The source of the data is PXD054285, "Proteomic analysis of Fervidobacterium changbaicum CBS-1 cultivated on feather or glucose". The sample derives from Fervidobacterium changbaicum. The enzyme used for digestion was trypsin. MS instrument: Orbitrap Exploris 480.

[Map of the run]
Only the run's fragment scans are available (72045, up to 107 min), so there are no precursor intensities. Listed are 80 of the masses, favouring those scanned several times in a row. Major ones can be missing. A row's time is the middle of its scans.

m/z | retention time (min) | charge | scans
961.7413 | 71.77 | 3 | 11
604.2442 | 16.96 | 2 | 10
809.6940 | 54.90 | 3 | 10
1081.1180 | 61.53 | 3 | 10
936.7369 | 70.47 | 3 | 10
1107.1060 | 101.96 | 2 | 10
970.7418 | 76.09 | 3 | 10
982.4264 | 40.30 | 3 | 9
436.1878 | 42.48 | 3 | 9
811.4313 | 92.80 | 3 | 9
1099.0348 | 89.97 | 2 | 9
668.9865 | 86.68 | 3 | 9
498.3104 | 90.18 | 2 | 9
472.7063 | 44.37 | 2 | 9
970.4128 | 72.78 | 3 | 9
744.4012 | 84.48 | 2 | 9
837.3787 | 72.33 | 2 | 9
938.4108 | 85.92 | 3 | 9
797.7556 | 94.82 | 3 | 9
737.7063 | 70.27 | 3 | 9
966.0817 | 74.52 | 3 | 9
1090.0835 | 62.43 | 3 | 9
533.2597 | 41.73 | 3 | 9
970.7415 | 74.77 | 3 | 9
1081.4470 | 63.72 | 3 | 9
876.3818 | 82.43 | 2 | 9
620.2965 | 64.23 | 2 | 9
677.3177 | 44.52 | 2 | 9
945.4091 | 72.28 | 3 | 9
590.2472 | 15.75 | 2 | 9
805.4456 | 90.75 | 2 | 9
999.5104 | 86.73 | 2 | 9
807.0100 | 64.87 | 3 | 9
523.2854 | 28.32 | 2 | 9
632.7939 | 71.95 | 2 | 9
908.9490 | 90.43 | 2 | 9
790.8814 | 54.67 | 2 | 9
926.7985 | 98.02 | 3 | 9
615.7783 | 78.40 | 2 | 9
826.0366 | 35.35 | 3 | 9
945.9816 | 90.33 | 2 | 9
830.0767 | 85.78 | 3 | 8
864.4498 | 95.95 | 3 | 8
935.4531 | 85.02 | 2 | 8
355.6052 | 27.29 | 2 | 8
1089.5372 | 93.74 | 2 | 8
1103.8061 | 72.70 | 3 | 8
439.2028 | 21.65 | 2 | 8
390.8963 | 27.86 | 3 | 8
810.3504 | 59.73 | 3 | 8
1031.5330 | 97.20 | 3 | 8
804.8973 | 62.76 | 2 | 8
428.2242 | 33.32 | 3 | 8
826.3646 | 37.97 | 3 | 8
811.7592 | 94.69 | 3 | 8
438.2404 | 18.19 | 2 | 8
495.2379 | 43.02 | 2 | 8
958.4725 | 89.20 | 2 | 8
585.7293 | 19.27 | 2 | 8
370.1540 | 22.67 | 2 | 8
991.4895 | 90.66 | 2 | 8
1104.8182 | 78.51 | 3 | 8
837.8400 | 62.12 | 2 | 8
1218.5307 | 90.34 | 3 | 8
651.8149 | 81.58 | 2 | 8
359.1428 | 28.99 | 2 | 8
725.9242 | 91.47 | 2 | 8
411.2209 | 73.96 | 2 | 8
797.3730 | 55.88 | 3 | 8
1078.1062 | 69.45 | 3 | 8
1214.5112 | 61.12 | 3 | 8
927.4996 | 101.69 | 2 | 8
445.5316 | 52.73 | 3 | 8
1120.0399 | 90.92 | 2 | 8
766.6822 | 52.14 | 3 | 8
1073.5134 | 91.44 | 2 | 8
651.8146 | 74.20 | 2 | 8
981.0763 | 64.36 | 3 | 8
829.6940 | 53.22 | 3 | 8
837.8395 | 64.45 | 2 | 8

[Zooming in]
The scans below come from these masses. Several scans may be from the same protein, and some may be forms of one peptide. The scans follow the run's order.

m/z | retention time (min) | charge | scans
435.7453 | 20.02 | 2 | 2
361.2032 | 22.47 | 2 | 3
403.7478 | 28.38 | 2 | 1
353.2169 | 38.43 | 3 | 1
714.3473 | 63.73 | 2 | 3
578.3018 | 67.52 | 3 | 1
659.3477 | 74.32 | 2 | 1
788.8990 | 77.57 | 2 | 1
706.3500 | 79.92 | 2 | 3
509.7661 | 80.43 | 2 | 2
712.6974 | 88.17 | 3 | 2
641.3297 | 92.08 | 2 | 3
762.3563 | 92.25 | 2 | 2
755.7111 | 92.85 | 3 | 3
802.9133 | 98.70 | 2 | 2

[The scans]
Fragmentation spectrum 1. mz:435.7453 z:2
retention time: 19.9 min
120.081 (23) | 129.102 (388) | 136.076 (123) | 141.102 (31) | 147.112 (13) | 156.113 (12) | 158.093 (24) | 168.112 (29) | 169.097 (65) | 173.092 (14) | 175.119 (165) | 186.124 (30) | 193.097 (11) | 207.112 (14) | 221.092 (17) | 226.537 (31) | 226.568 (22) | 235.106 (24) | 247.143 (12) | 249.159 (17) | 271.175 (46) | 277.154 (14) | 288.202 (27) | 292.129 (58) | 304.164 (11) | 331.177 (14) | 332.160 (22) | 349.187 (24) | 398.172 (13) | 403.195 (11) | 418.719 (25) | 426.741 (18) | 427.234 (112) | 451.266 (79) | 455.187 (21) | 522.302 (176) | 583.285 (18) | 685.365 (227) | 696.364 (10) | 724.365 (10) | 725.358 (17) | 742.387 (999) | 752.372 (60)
Hits: {"KGYAYIR": "99%"}
From: 4Fe-4S dicluster domain-containing protein (CBS1_01715, A0ABX5QUE9)
Assignments:
- 136.076: immonium Y
- 158.093: y(1)-NH3+
- 168.112: b(2)-H2O+
- 169.097: b(2)-NH3+
- 175.119: y(1)+
- 186.124: b(2)+
- 193.097: int(GY-CO)
- 207.112: int(YA-CO)
- 221.092: int(GY)
- 235.106: int(YA)
- 249.159: int(YI-CO)
- 271.175: y(2)-NH3+
- 277.154: int(YI)
- 288.202: y(2)+
- 292.129: int(GYA)
- 331.177: b(3)-H2O+
- 332.160: b(3)-NH3+
- 349.187: b(3)+
- 398.172: int(YAY)
- 403.195: b(4)-NH3+
- 426.741: precursor-H2O++
- 427.234: precursor-NH3++
- 451.266: y(3)+
- 522.302: y(4)+
- 583.285: b(5)+
- 685.365: y(5)+
- 696.364: b(6)+
- 725.358: y(6)-NH3+
- 742.387: y(6)+

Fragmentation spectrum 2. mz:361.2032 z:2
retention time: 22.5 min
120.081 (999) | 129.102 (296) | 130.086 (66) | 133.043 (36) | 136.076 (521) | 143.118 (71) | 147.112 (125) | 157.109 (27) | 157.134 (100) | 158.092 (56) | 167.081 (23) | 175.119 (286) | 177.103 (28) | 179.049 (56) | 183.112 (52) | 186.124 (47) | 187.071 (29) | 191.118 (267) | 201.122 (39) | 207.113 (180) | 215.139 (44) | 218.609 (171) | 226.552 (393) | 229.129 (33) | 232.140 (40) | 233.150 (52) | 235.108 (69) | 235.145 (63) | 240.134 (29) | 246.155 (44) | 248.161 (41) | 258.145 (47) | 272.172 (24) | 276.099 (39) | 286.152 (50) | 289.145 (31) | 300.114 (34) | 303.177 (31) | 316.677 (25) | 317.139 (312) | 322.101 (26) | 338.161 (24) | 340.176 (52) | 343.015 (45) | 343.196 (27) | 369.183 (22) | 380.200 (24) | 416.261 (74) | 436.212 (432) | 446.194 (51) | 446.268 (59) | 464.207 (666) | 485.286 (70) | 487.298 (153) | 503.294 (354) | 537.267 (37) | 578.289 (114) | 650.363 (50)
Hits: {"AYAIGAR": "90%"}
From: 4Fe-4S dicluster domain-containing protein (CBS1_01715, A0ABX5QUE9)
Assignments:
- 136.076: immonium Y
- 157.109: y(1)-H2O+
- 158.092: y(1)-NH3+
- 175.119: y(1)+
- 207.113: a(2)+
- 229.129: y(2)-NH3+
- 235.108: b(2)+
- 246.155: y(2)+
- 286.152: y(3)-NH3+
- 303.177: y(3)+
- 416.261: y(4)+
- 487.298: y(5)+
- 650.363: y(6)+

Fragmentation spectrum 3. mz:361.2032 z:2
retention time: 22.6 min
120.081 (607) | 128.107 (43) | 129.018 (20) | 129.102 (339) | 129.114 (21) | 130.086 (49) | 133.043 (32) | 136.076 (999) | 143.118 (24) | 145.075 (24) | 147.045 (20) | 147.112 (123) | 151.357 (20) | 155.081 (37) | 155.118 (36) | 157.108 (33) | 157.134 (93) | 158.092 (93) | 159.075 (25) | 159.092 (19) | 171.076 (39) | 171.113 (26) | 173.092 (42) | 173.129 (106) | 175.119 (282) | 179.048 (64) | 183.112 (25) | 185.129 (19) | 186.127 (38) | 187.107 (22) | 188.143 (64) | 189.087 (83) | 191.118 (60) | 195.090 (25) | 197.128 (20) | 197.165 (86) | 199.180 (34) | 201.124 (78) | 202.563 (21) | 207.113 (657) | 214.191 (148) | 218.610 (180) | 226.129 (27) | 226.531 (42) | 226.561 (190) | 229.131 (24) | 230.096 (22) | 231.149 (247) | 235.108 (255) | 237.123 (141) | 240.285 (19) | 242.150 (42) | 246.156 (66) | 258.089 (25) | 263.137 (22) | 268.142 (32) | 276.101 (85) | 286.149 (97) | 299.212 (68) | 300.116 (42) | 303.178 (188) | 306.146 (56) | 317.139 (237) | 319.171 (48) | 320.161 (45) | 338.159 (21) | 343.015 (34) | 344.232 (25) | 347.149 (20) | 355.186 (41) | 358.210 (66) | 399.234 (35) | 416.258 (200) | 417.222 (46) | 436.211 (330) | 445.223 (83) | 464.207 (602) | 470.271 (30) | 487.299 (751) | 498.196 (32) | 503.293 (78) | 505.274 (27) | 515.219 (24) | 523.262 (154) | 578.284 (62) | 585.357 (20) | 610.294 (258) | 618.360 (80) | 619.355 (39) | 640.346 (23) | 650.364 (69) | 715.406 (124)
The same precursor as scan 2 and at about the same time. Shared peaks include scan 2's b(2)+, y(1)+, y(2)+, y(3)+, y(4)+, y(5)+ and y(6)+.
Hits: {"AYAIGAR": "98%"}
From: 4Fe-4S dicluster domain-containing protein (CBS1_01715, A0ABX5QUE9)
Assignments:
- 129.114: immonium R
- 136.076: immonium Y
- 157.108: y(1)-H2O+
- 158.092: y(1)-NH3+
- 175.119: y(1)+
- 207.113: a(2)+
- 229.131: y(2)-NH3+
- 235.108: b(2)+
- 242.150: int(AIG)
- 246.156: y(2)+
- 286.149: y(3)-NH3+
- 303.178: y(3)+
- 306.146: b(3)+
- 399.234: y(4)-NH3+
- 416.258: y(4)+
- 470.271: y(5)-NH3+
- 487.299: y(5)+
- 650.364: y(6)+

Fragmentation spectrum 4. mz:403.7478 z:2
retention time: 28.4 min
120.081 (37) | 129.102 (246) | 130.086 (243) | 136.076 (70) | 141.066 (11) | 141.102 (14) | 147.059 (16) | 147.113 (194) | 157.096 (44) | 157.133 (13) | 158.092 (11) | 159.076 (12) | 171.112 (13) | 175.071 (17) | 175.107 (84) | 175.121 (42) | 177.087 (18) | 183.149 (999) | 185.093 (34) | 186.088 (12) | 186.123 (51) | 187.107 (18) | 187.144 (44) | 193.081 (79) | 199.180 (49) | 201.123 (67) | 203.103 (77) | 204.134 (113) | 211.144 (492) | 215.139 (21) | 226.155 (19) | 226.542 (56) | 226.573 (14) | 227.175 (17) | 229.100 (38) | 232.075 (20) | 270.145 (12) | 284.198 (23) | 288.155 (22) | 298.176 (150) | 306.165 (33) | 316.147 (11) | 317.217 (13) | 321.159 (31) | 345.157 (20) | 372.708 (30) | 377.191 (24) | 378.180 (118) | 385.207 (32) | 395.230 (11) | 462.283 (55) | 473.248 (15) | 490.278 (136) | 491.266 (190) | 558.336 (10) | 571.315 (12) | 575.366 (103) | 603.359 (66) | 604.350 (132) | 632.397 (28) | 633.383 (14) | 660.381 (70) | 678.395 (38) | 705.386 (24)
Hits: {"RYGLLGK": "90%"}
From: 4Fe-4S dicluster domain-containing protein (CBS1_01715, A0ABX5QUE9)
Assignments:
- 129.102: y(1)-H2O+
- 130.086: y(1)-NH3+
- 136.076: immonium Y
- 147.113: y(1)+
- 186.123: y(2)-H2O+
- 187.107: y(2)-NH3+
- 204.134: y(2)+
- 284.198: int(GLL)
- 317.217: y(3)+
- 377.191: b(3)+
- 395.230: precursor-NH3++
- 462.283: a(4)+
- 473.248: b(4)-NH3+
- 490.278: b(4)+
- 575.366: a(5)+
- 603.359: b(5)+
- 660.381: b(6)+

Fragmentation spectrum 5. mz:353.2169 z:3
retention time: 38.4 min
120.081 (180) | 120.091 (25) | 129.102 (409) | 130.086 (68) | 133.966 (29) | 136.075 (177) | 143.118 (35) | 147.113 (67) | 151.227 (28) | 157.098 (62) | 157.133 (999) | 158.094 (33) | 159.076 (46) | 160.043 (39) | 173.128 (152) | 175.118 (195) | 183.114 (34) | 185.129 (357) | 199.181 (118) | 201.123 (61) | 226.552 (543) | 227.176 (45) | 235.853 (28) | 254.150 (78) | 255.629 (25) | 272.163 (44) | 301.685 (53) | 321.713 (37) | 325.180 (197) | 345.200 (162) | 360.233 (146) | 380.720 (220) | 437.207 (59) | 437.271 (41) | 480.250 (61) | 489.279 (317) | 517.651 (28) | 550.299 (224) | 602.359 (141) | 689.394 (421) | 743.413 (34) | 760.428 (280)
Hits: {"ALLASIEGKR": "99%"}
From: 4Fe-4S dicluster domain-containing protein (CBS1_01715, A0ABX5QUE9)
Assignments:
- 157.133: a(2)+
- 158.094: y(1)-NH3+
- 159.076: int(AS)
- 173.128: int(SI-CO)
- 175.118: y(1)+
- 183.114: int(SI-H2O)
- 185.129: b(2)+
- 199.181: int(LL-CO)
- 201.123: int(SI)
- 227.176: int(LL)
- 254.150: y(7)+++
- 272.163: int(LAS)
- 301.685: y(5)++
- 345.200: y(6)++
- 360.233: y(3)+
- 380.720: y(7)++
- 489.279: y(4)+
- 602.359: y(5)+
- 689.394: y(6)+
- 743.413: y(7)-NH3+
- 760.428: y(7)+

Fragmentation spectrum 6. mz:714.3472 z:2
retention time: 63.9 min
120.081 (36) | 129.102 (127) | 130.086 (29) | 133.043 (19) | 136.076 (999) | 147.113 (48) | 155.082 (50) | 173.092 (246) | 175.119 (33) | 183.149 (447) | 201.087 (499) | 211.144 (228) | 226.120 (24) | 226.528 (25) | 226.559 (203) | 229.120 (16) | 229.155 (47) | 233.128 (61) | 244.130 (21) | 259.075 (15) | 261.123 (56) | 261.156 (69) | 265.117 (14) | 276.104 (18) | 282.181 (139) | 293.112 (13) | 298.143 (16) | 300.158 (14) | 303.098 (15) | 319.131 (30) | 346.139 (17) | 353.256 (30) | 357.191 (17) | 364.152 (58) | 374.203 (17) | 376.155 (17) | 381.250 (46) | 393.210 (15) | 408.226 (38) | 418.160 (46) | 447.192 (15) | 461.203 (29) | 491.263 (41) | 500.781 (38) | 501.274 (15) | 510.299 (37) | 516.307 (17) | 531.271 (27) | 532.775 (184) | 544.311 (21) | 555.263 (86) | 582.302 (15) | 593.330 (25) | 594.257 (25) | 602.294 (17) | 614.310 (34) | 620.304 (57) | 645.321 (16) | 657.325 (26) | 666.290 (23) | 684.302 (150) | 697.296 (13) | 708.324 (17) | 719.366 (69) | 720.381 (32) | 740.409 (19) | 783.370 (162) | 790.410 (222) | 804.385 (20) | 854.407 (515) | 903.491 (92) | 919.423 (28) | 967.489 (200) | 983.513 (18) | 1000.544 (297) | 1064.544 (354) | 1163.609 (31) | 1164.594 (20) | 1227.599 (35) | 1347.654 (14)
Hits: {"AEYPIAVEM[+15.9949]FNK": "99%"}
From: 4Fe-4S dicluster domain-containing protein (CBS1_01715, A0ABX5QUE9)
Assignments:
- 120.081: immonium F
- 129.102: y(1)-H2O+
- 130.086: y(1)-NH3+
- 136.076: immonium Y
- 147.113: y(1)+
- 173.092: a(2)+
- 183.149: int(PI-CO)
- 201.087: b(2)+
- 211.144: int(PI)
- 229.120: int(VE)
- 233.128: int(YP-CO)
- 244.130: y(2)-NH3+
- 261.123: int(YP)
- 261.156: y(2)+
- 265.117: int(EY-CO)
- 282.181: int(PIA)
- 293.112: int(EY)
- 300.158: int(AVE)
- 346.139: b(3)-H2O+
- 364.152: b(3)+
- 376.155: int(VEM[+15.9949])
- 381.250: int(PIAV)
- 408.226: y(3)+
- 447.192: int(AVEM[+15.9949])
- 461.203: b(4)+
- 491.263: y(4)-CH4SO+
- 532.775: y(9)++
- 555.263: y(4)+
- 614.310: y(10)++
- 620.304: y(5)-CH4SO+
- 645.321: b(6)+
- 657.325: int(PIAVEM[+15.9949])
- 666.290: y(5)-H2O+
- 684.302: y(5)+
- 783.370: y(6)+
- 790.410: y(7)-CH4SO+
- 854.407: y(7)+
- 903.491: y(8)-CH4SO+
- 967.489: y(8)+
- 1000.544: y(9)-CH4SO+
- 1064.544: y(9)+
- 1163.609: y(10)-CH4SO+
- 1227.599: y(10)+

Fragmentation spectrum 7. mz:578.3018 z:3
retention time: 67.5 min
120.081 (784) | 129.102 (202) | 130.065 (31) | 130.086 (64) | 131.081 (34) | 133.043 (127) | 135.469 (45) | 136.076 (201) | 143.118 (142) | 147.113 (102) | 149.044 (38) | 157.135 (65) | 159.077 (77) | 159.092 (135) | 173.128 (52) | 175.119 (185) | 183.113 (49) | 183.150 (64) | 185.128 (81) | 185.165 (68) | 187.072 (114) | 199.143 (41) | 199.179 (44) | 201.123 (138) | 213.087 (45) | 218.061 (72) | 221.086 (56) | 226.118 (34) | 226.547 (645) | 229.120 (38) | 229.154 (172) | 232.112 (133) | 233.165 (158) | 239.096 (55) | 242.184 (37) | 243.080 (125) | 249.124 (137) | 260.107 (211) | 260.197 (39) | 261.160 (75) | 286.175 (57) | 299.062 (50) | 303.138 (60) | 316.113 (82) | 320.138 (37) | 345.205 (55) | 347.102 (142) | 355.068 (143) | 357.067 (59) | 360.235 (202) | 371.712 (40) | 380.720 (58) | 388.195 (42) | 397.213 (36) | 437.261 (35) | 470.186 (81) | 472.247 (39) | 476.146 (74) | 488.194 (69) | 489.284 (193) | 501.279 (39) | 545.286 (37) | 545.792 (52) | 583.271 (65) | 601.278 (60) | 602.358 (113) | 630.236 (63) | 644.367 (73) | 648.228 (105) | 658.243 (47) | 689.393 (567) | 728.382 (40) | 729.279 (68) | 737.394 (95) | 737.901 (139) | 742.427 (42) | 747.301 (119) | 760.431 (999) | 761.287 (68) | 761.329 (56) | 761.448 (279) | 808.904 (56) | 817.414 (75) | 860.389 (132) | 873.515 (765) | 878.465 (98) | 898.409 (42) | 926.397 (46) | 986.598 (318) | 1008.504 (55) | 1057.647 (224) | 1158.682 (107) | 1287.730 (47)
Against scan 5, the neutral mass is about 675.25 Da heavier. Recurring here: that scan's y(1)+, y(3)+, y(4)+, y(5)+, y(6)+, y(6)++, y(7)+ and y(7)++. Shifted by that mass: that scan's b(2)+ to 860.389 (b(8)+ here).
Hits: {"VC[+57.0215]GEETALLASIEGKR": "99%"}
From: 4Fe-4S dicluster domain-containing protein (CBS1_01715, A0ABX5QUE9)
Assignments:
- 131.081: int(AS-CO)
- 133.043: immonium C(cam)
- 157.135: int(AL-CO)
- 159.077: int(AS)
- 173.128: int(SI-CO)
- 175.119: y(1)+
- 183.113: int(SI-H2O)
- 185.128: int(AL)
- 187.072: int(GE)
- 201.123: int(SI)
- 218.061: int(C[+57.0215]G)
- 232.112: a(2)+
- 260.107: b(2)+
- 286.175: int(TAL)
- 316.113: int(GEE)
- 345.205: y(6)++
- 347.102: int(C[+57.0215]GE)
- 360.235: y(3)+
- 371.712: y(7)-H2O++
- 380.720: y(7)++
- 437.261: y(8)++
- 472.247: y(4)-NH3+
- 476.146: int(C[+57.0215]GEE)
- 489.284: y(4)+
- 602.358: y(5)+
- 644.367: y(12)++
- 658.243: b(6)-H2O+
- 689.393: y(6)+
- 729.279: b(7)-H2O+
- 737.394: y(14)++
- 737.901: y(14)++ isotope
- 742.427: y(7)-H2O+
- 747.301: b(7)+
- 760.431: y(7)+
- 808.904: y(15)-NH3++
- 817.414: y(15)++
- 860.389: b(8)+
- 873.515: y(8)+
- 986.598: y(9)+
- 1057.647: y(10)+
- 1158.682: y(11)+
- 1287.730: y(12)+

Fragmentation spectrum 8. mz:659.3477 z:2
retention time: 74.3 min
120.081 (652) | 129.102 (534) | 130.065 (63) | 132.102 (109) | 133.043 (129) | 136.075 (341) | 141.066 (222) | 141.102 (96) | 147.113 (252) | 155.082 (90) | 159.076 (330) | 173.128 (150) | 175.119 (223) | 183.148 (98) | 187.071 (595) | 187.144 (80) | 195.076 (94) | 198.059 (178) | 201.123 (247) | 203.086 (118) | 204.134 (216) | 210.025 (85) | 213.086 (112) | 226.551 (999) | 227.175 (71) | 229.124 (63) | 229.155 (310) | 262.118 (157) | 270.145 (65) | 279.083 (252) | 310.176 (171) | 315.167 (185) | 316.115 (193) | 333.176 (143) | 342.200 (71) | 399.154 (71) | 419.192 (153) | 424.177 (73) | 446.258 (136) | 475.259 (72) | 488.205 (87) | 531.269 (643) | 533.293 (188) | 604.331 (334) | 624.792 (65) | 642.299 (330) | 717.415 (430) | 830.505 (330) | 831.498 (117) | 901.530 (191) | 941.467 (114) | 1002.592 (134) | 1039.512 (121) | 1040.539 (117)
Hits: {"GEETALLASIEGK": "99%"}
From: 4Fe-4S dicluster domain-containing protein (CBS1_01715, A0ABX5QUE9)
Assignments:
- 129.102: y(1)-H2O+
- 147.113: y(1)+
- 159.076: a(2)+
- 187.071: b(2)+
- 204.134: y(2)+
- 315.167: y(3)-H2O+
- 316.115: b(3)+
- 333.176: y(3)+
- 399.154: b(4)-H2O+
- 446.258: y(4)+
- 488.205: b(5)+
- 533.293: y(5)+
- 604.331: y(6)+
- 717.415: y(7)+
- 830.505: y(8)+
- 901.530: y(9)+
- 1002.592: y(10)+

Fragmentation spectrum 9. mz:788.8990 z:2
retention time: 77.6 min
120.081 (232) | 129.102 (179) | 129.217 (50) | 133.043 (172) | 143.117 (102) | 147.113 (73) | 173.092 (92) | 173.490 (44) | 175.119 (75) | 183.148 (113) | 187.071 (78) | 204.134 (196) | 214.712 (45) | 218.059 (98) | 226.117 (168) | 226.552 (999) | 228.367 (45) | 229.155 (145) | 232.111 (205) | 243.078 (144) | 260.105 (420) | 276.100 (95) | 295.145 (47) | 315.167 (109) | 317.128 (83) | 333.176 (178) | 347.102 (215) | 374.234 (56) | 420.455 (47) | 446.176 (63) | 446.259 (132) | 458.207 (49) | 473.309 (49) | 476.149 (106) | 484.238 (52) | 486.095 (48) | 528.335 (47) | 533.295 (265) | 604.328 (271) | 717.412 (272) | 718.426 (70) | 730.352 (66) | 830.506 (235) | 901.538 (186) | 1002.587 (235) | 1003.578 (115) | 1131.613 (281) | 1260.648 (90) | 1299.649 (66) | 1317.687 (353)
Compared with scan 7, this peptide measures about 156.10 Da lighter. Recurring here: scan 7's b(2)+. Moved by the same mass: scan 7's y(3)+ to 204.134 (y(2)+ here), y(4)+ to 333.176 (y(3)+ here), y(5)+ to 446.259 (y(4)+ here), y(6)+ to 533.295 (y(5)+ here), y(7)+ to 604.328 (y(6)+ here).
Hits: {"VC[+57.0215]GEETALLASIEGK": "99%"}
From: 4Fe-4S dicluster domain-containing protein (CBS1_01715, A0ABX5QUE9)
Assignments:
- 129.102: y(1)-H2O+
- 133.043: immonium C(cam)
- 147.113: y(1)+
- 173.092: int(TA)
- 187.071: int(GE)
- 204.134: y(2)+
- 218.059: int(C[+57.0215]G)
- 232.111: a(2)+
- 260.105: b(2)+
- 315.167: y(3)-H2O+
- 317.128: b(3)+
- 333.176: y(3)+
- 347.102: int(C[+57.0215]GE)
- 446.176: b(4)+
- 446.259: y(4)+
- 533.295: y(5)+
- 604.328: y(6)+
- 717.412: y(7)+
- 730.352: y(14)-H2O++
- 830.506: y(8)+
- 901.538: y(9)+
- 1002.587: y(10)+
- 1131.613: y(11)+
- 1260.648: y(12)+
- 1317.687: y(13)+

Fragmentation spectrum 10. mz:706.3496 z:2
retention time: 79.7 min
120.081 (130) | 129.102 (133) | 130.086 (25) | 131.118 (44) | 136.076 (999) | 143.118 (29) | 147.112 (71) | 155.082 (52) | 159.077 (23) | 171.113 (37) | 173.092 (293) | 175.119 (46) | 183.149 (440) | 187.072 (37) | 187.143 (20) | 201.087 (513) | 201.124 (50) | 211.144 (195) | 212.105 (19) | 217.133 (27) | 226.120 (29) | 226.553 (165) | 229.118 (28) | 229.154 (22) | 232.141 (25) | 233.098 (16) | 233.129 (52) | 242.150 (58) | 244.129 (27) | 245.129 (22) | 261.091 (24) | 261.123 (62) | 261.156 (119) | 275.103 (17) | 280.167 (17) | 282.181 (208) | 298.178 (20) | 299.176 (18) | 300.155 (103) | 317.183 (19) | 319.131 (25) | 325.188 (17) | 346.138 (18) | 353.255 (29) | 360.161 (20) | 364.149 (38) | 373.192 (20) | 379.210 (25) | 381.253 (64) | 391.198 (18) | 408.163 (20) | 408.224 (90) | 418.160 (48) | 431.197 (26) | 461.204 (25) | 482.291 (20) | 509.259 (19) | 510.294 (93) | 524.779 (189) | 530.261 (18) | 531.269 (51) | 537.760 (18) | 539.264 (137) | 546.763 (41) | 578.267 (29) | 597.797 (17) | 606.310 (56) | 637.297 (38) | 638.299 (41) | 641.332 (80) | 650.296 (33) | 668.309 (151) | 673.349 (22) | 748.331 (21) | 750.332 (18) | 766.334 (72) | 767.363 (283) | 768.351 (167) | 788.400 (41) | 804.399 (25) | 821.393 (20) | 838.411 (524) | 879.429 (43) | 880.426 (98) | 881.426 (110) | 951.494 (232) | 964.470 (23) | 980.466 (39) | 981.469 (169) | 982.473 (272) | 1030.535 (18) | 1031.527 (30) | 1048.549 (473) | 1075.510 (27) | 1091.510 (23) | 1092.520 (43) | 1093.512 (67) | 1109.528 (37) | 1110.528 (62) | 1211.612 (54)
Against scan 6, this peptide measures about 16.00 Da lighter. Recurring here: that scan's b(2)+, b(3)+, b(4)+, y(1)+, y(2)+ and y(3)+. Moved by the same mass: scan 6's y(4)+ to 539.264, y(5)+ to 668.309, y(7)+ to 838.411, y(8)+ to 951.494, y(9)+ to 1048.549.
Hits: {"AEYPIAVEMFNK": "99%"}
From: 4Fe-4S dicluster domain-containing protein (CBS1_01715, A0ABX5QUE9)
Assignments:
- 120.081: immonium F
- 129.102: y(1)-H2O+
- 130.086: y(1)-NH3+
- 136.076: immonium Y
- 143.118: int(AV-CO)
- 147.112: y(1)+
- 171.113: int(AV)
- 173.092: a(2)+
- 183.149: int(PI-CO)
- 201.087: b(2)+
- 201.124: int(VE-CO)
- 211.144: int(PI)
- 229.118: int(VE)
- 233.129: int(YP-CO)
- 244.129: y(2)-NH3+
- 261.091: int(EM)
- 261.123: int(YP)
- 261.156: y(2)+
- 282.181: int(PIA)
- 300.155: int(AVE)
- 346.138: b(3)-H2O+
- 360.161: int(VEM)
- 364.149: b(3)+
- 391.198: y(3)-NH3+
- 408.224: y(3)+
- 431.197: int(AVEM)
- 461.204: b(4)+
- 510.294: int(PIAVE)
- 524.779: y(9)++
- 539.264: y(4)+
- 597.797: y(10)-NH3++
- 606.310: y(10)++
- 641.332: int(PIAVEM)
- 650.296: y(5)-H2O+
- 668.309: y(5)+
- 821.393: y(7)-NH3+
- 838.411: y(7)+
- 951.494: y(8)+
- 1030.535: y(9)-H2O+
- 1031.527: y(9)-NH3+
- 1048.549: y(9)+
- 1211.612: y(10)+

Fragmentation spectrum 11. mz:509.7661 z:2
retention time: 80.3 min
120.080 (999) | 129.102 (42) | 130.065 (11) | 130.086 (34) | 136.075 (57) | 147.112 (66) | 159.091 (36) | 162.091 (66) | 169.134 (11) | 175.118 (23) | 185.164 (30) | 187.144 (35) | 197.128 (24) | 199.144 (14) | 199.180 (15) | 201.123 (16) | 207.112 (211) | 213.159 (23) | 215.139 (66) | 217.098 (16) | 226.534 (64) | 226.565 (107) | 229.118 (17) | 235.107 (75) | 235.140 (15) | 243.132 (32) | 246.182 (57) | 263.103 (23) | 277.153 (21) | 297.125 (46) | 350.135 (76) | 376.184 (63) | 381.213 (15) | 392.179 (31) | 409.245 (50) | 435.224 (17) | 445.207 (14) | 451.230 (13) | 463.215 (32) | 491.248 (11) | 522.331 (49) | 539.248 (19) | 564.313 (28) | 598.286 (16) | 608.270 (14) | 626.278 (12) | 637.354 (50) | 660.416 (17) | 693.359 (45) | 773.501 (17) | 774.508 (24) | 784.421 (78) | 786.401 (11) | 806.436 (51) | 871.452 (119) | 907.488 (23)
Hits: {"FSFDLYVK": "99%"}
From: 4Fe-4S dicluster domain-containing protein (CBS1_01715, A0ABX5QUE9)
Assignments:
- 120.080: immonium F
- 129.102: y(1)-H2O+
- 130.086: y(1)-NH3+
- 136.075: immonium Y
- 147.112: y(1)+
- 201.123: int(DL-CO)
- 207.112: a(2)+
- 217.098: b(2)-H2O+
- 229.118: int(DL)
- 235.107: b(2)+
- 246.182: y(2)+
- 263.103: int(FD)
- 277.153: int(LY)
- 350.135: int(SFD)
- 376.184: int(FDL)
- 392.179: int(DLY)
- 409.245: y(3)+
- 463.215: int(SFDL)
- 491.248: int(DLYV)
- 522.331: y(4)+
- 539.248: int(FDLY)
- 637.354: y(5)+
- 784.421: y(6)+
- 871.452: y(7)+

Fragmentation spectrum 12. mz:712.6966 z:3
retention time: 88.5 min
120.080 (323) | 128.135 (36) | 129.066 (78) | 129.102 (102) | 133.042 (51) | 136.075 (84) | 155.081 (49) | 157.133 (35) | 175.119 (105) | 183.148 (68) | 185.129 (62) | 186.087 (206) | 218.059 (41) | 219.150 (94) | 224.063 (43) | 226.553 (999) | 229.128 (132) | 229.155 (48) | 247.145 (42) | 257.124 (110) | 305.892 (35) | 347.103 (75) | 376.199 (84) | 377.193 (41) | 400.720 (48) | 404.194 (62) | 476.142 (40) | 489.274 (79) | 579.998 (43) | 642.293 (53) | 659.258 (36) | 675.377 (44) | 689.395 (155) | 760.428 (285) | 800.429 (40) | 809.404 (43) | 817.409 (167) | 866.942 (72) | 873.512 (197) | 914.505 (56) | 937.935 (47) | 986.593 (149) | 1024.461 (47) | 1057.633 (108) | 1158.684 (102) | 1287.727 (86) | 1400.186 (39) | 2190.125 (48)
Against scan 7, this peptide measures about 403.18 Da heavier. Recurring here: scan 7's y(6)+, y(7)+, y(8)+, y(9)+, y(10)+, y(11)+, y(12)+ and y(15)++.
Hits: {"GAGAFVC[+57.0215]GEETALLASIEGKR": "99%"}
From: 4Fe-4S dicluster domain-containing protein (CBS1_01715, A0ABX5QUE9)
Assignments:
- 120.080: immonium F
- 129.066: b(2)+
- 133.042: immonium C(cam)
- 157.133: int(AL-CO)
- 175.119: y(1)+
- 185.129: int(AL)
- 186.087: b(3)+
- 218.059: int(C[+57.0215]G)
- 219.150: int(FV-CO)
- 229.128: a(4)+
- 247.145: int(FV)
- 257.124: b(4)+
- 347.103: int(C[+57.0215]GE)
- 376.199: a(5)+
- 404.194: b(5)+
- 476.142: int(C[+57.0215]GEE)
- 489.274: y(4)+
- 689.395: y(6)+
- 760.428: y(7)+
- 817.409: y(15)++
- 866.942: y(16)++
- 873.512: y(8)+
- 986.593: y(9)+
- 1057.633: y(10)+
- 1158.684: y(11)+
- 1287.727: y(12)+

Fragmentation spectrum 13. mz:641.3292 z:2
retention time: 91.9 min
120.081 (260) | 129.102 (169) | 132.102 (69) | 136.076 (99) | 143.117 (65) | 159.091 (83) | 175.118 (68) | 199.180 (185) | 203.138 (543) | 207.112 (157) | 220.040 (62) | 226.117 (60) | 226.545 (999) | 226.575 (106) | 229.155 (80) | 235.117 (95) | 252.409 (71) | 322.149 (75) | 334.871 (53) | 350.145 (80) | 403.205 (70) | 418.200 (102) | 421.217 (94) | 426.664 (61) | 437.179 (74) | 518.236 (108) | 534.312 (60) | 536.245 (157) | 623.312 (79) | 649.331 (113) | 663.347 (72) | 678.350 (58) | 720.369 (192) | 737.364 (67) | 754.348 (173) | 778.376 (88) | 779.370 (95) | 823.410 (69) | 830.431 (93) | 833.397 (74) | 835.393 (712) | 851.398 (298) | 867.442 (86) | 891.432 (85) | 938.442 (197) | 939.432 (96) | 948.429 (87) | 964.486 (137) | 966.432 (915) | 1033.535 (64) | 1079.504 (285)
Hits: {"DPHSVLEGMIIA": "99%"}
From: 4Fe-4S dicluster domain-containing protein (CBS1_01715, A0ABX5QUE9)
Assignments:
- 203.138: y(2)+
- 235.117: int(PH)
- 322.149: a(3)+
- 350.145: b(3)+
- 418.200: b(8)++
- 421.217: int(PHSV)
- 437.179: b(4)+
- 518.236: b(5)-H2O+
- 536.245: b(5)+
- 649.331: b(6)+
- 663.347: int(PHSVLE)
- 778.376: b(7)+
- 835.393: b(8)+
- 938.442: a(9)+
- 948.429: b(9)-H2O+
- 966.432: b(9)+

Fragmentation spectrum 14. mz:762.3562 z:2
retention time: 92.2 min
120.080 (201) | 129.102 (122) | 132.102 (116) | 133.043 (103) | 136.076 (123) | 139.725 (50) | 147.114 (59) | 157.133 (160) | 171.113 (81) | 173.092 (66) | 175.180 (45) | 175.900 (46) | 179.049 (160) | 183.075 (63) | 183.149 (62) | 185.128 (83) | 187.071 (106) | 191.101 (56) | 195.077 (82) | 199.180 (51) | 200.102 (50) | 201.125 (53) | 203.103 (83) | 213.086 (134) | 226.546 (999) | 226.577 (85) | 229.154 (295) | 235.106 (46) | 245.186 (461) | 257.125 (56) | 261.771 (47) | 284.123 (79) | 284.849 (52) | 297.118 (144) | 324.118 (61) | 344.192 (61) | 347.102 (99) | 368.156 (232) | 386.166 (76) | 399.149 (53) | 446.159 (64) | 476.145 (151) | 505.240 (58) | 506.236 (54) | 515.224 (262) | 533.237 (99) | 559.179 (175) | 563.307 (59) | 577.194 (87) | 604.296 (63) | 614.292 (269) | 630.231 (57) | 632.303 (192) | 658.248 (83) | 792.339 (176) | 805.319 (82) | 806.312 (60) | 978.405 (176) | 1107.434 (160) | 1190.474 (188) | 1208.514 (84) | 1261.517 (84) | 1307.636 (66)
Hits: {"EGAGAFVC[+57.0215]GEETALL": "99%"}
From: 4Fe-4S dicluster domain-containing protein (CBS1_01715, A0ABX5QUE9)
Assignments:
- 120.080: immonium F
- 132.102: y(1)+
- 133.043: immonium C(cam)
- 187.071: b(2)+
- 200.102: int(AGA)
- 245.186: y(2)+
- 257.125: int(GAGA)
- 297.118: b(4)-H2O+
- 347.102: int(C[+57.0215]GE)
- 368.156: b(5)-H2O+
- 386.166: b(5)+
- 476.145: int(C[+57.0215]GEE)
- 505.240: a(6)+
- 515.224: b(6)-H2O+
- 533.237: b(6)+
- 614.292: b(7)-H2O+
- 632.303: b(7)+
- 792.339: b(8)+
- 978.405: b(10)+
- 1107.434: b(11)+
- 1190.474: b(12)-H2O+
- 1261.517: b(13)-H2O+

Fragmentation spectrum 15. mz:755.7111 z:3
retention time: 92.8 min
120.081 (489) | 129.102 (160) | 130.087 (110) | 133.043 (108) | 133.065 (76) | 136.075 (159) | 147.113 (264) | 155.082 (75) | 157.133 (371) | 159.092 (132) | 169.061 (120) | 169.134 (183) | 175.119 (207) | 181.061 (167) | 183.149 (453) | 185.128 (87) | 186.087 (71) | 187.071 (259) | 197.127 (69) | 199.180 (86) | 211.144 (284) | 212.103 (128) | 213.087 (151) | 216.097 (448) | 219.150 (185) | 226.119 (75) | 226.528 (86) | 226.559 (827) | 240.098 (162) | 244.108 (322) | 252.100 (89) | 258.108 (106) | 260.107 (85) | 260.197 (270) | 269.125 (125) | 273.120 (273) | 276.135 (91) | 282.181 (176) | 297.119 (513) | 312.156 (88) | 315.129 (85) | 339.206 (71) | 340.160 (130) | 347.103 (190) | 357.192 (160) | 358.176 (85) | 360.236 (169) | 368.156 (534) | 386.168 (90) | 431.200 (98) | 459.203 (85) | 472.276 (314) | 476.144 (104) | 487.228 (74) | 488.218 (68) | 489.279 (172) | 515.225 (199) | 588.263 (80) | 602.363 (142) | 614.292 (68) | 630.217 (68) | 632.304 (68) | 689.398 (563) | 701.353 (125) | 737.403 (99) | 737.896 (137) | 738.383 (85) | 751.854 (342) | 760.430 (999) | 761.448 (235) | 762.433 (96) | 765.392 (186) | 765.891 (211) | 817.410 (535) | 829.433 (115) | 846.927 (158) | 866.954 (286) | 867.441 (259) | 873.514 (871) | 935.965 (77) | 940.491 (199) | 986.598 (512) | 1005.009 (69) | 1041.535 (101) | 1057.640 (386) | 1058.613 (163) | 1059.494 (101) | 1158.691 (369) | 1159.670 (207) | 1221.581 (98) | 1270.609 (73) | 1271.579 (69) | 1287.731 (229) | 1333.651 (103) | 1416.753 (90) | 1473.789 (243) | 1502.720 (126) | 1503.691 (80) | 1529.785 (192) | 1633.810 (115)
Against scan 12, this peptide measures about 129.04 Da heavier. Recurring here: scan 12's y(7)+, y(8)+, y(9)+, y(10)+, y(11)+, y(12)+, y(15)++ and y(16)++. Shifted by that mass: scan 12's b(2)+ to 258.108 (b(3)+ here), b(3)+ to 315.129 (b(4)+ here), b(4)+ to 386.168 (b(5)+ here).
Hits: {"EGAGAFVC[+57.0215]GEETALLASIEGKR": "99%"}
From: 4Fe-4S dicluster domain-containing protein (CBS1_01715, A0ABX5QUE9)
Assignments:
- 120.081: immonium F
- 133.043: immonium C(cam)
- 157.133: int(AL-CO)
- 169.061: b(2)-H2O+
- 175.119: y(1)+
- 185.128: int(AL)
- 186.087: int(GAG)
- 187.071: b(2)+
- 240.098: b(3)-H2O+
- 258.108: b(3)+
- 260.107: int(VC[+57.0215])
- 276.135: int(GAF)
- 297.119: b(4)-H2O+
- 315.129: b(4)+
- 347.103: int(C[+57.0215]GE)
- 360.236: y(3)+
- 368.156: b(5)-H2O+
- 386.168: b(5)+
- 476.144: int(C[+57.0215]GEE)
- 489.279: y(4)+
- 515.225: b(6)-H2O+
- 602.363: y(5)+
- 614.292: b(7)-H2O+
- 632.304: b(7)+
- 689.398: y(6)+
- 737.403: y(14)++
- 760.430: y(7)+
- 817.410: y(15)++
- 866.954: y(16)++
- 873.514: y(8)+
- 940.491: y(17)++
- 986.598: y(9)+
- 1057.640: y(10)+
- 1158.691: y(11)+
- 1287.731: y(12)+
- 1416.753: y(13)+
- 1473.789: y(14)+
- 1633.810: y(15)+

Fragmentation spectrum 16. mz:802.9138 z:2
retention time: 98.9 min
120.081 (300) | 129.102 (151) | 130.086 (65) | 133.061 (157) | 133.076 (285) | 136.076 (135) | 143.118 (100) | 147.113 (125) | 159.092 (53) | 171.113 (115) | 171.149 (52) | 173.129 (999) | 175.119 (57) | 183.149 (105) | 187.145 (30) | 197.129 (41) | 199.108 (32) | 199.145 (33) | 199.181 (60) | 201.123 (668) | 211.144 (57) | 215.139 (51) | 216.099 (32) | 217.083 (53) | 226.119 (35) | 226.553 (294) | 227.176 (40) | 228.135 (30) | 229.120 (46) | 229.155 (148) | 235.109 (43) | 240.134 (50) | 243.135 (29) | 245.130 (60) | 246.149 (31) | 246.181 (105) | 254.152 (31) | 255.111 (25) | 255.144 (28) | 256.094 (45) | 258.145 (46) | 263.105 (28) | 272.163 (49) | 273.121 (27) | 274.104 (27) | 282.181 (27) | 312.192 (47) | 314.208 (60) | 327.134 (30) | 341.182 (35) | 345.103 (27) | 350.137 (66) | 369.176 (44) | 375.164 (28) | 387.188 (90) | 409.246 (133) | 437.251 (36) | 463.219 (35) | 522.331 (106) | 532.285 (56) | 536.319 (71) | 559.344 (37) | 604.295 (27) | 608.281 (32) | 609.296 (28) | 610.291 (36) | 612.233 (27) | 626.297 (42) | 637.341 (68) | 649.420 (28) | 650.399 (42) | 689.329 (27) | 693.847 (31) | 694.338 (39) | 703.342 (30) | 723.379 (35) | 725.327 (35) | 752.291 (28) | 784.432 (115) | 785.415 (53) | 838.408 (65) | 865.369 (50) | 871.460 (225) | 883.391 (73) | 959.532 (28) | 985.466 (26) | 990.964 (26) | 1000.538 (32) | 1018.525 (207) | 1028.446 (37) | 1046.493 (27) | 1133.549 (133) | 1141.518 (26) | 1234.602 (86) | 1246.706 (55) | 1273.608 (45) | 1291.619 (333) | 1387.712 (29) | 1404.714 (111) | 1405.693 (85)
Relative to scan 11, this peptide measures about 586.30 Da heavier. Recurring here: scan 11's y(1)+, y(2)+, y(3)+, y(4)+, y(6)+ and y(7)+.
Hits: {"SILGTDFSFDLYVK": "99%"}
From: 4Fe-4S dicluster domain-containing protein (CBS1_01715, A0ABX5QUE9)
Assignments:
- 120.081: immonium F
- 129.102: y(1)-H2O+
- 130.086: y(1)-NH3+
- 136.076: immonium Y
- 143.118: int(LG-CO)
- 147.113: y(1)+
- 171.113: int(LG)
- 173.129: a(2)+
- 199.181: int(IL-CO)
- 201.123: b(2)+
- 217.083: int(TD)
- 227.176: int(IL)
- 229.120: int(DL)
- 229.155: y(2)-NH3+
- 235.109: int(FS)
- 246.181: y(2)+
- 254.152: int(LGT-H2O)
- 256.094: int(GTD-H2O)
- 263.105: int(DF)
- 272.163: int(LGT)
- 274.104: int(GTD)
- 314.208: b(3)+
- 350.137: int(DFS)
- 387.188: int(LGTD)
- 409.246: y(3)+
- 463.219: int(SFDL)
- 522.331: y(4)+
- 609.296: y(10)-NH3++
- 693.847: y(12)-H2O++
- 694.338: y(12)-NH3++
- 784.432: y(6)+
- 871.460: y(7)+
- 1018.525: y(8)+
- 1133.549: y(9)+
- 1234.602: y(10)+
- 1273.608: y(11)-H2O+
- 1291.619: y(11)+
- 1404.714: y(12)+

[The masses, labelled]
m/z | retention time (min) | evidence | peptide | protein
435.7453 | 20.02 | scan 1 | KGYAYIR | 4Fe-4S dicluster domain-containing protein (A0ABX5QUE9)
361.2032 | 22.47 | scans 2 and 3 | AYAIGAR | 4Fe-4S dicluster domain-containing protein (A0ABX5QUE9)
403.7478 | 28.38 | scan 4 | RYGLLGK | 4Fe-4S dicluster domain-containing protein (A0ABX5QUE9)
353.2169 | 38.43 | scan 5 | ALLASIEGKR | 4Fe-4S dicluster domain-containing protein (A0ABX5QUE9)
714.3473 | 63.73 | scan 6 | AEYPIAVEM[+15.9949]FNK | 4Fe-4S dicluster domain-containing protein (A0ABX5QUE9)
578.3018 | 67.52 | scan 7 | VC[+57.0215]GEETALLASIEGKR | 4Fe-4S dicluster domain-containing protein (A0ABX5QUE9)
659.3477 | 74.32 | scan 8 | GEETALLASIEGK | 4Fe-4S dicluster domain-containing protein (A0ABX5QUE9)
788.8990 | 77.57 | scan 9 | VC[+57.0215]GEETALLASIEGK | 4Fe-4S dicluster domain-containing protein (A0ABX5QUE9)
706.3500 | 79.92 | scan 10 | AEYPIAVEMFNK | 4Fe-4S dicluster domain-containing protein (A0ABX5QUE9)
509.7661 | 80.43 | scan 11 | FSFDLYVK | 4Fe-4S dicluster domain-containing protein (A0ABX5QUE9)
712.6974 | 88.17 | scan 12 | GAGAFVC[+57.0215]GEETALLASIEGKR | 4Fe-4S dicluster domain-containing protein (A0ABX5QUE9)
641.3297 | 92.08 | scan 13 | DPHSVLEGMIIA | 4Fe-4S dicluster domain-containing protein (A0ABX5QUE9)
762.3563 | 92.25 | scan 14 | EGAGAFVC[+57.0215]GEETALL | 4Fe-4S dicluster domain-containing protein (A0ABX5QUE9)
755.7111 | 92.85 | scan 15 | EGAGAFVC[+57.0215]GEETALLASIEGKR | 4Fe-4S dicluster domain-containing protein (A0ABX5QUE9)
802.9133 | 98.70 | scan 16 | SILGTDFSFDLYVK | 4Fe-4S dicluster domain-containing protein (A0ABX5QUE9)

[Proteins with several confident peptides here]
- Scans 1, 2, 3, 4, 5, 6, 7, 8, 9, 10, 11, 12, 13, 14, 15 and 16: 14 peptides of 4Fe-4S dicluster domain-containing protein (CBS1_01715, A0ABX5QUE9). These scans cover residues 239-276 and 283-325 of its 624 residues.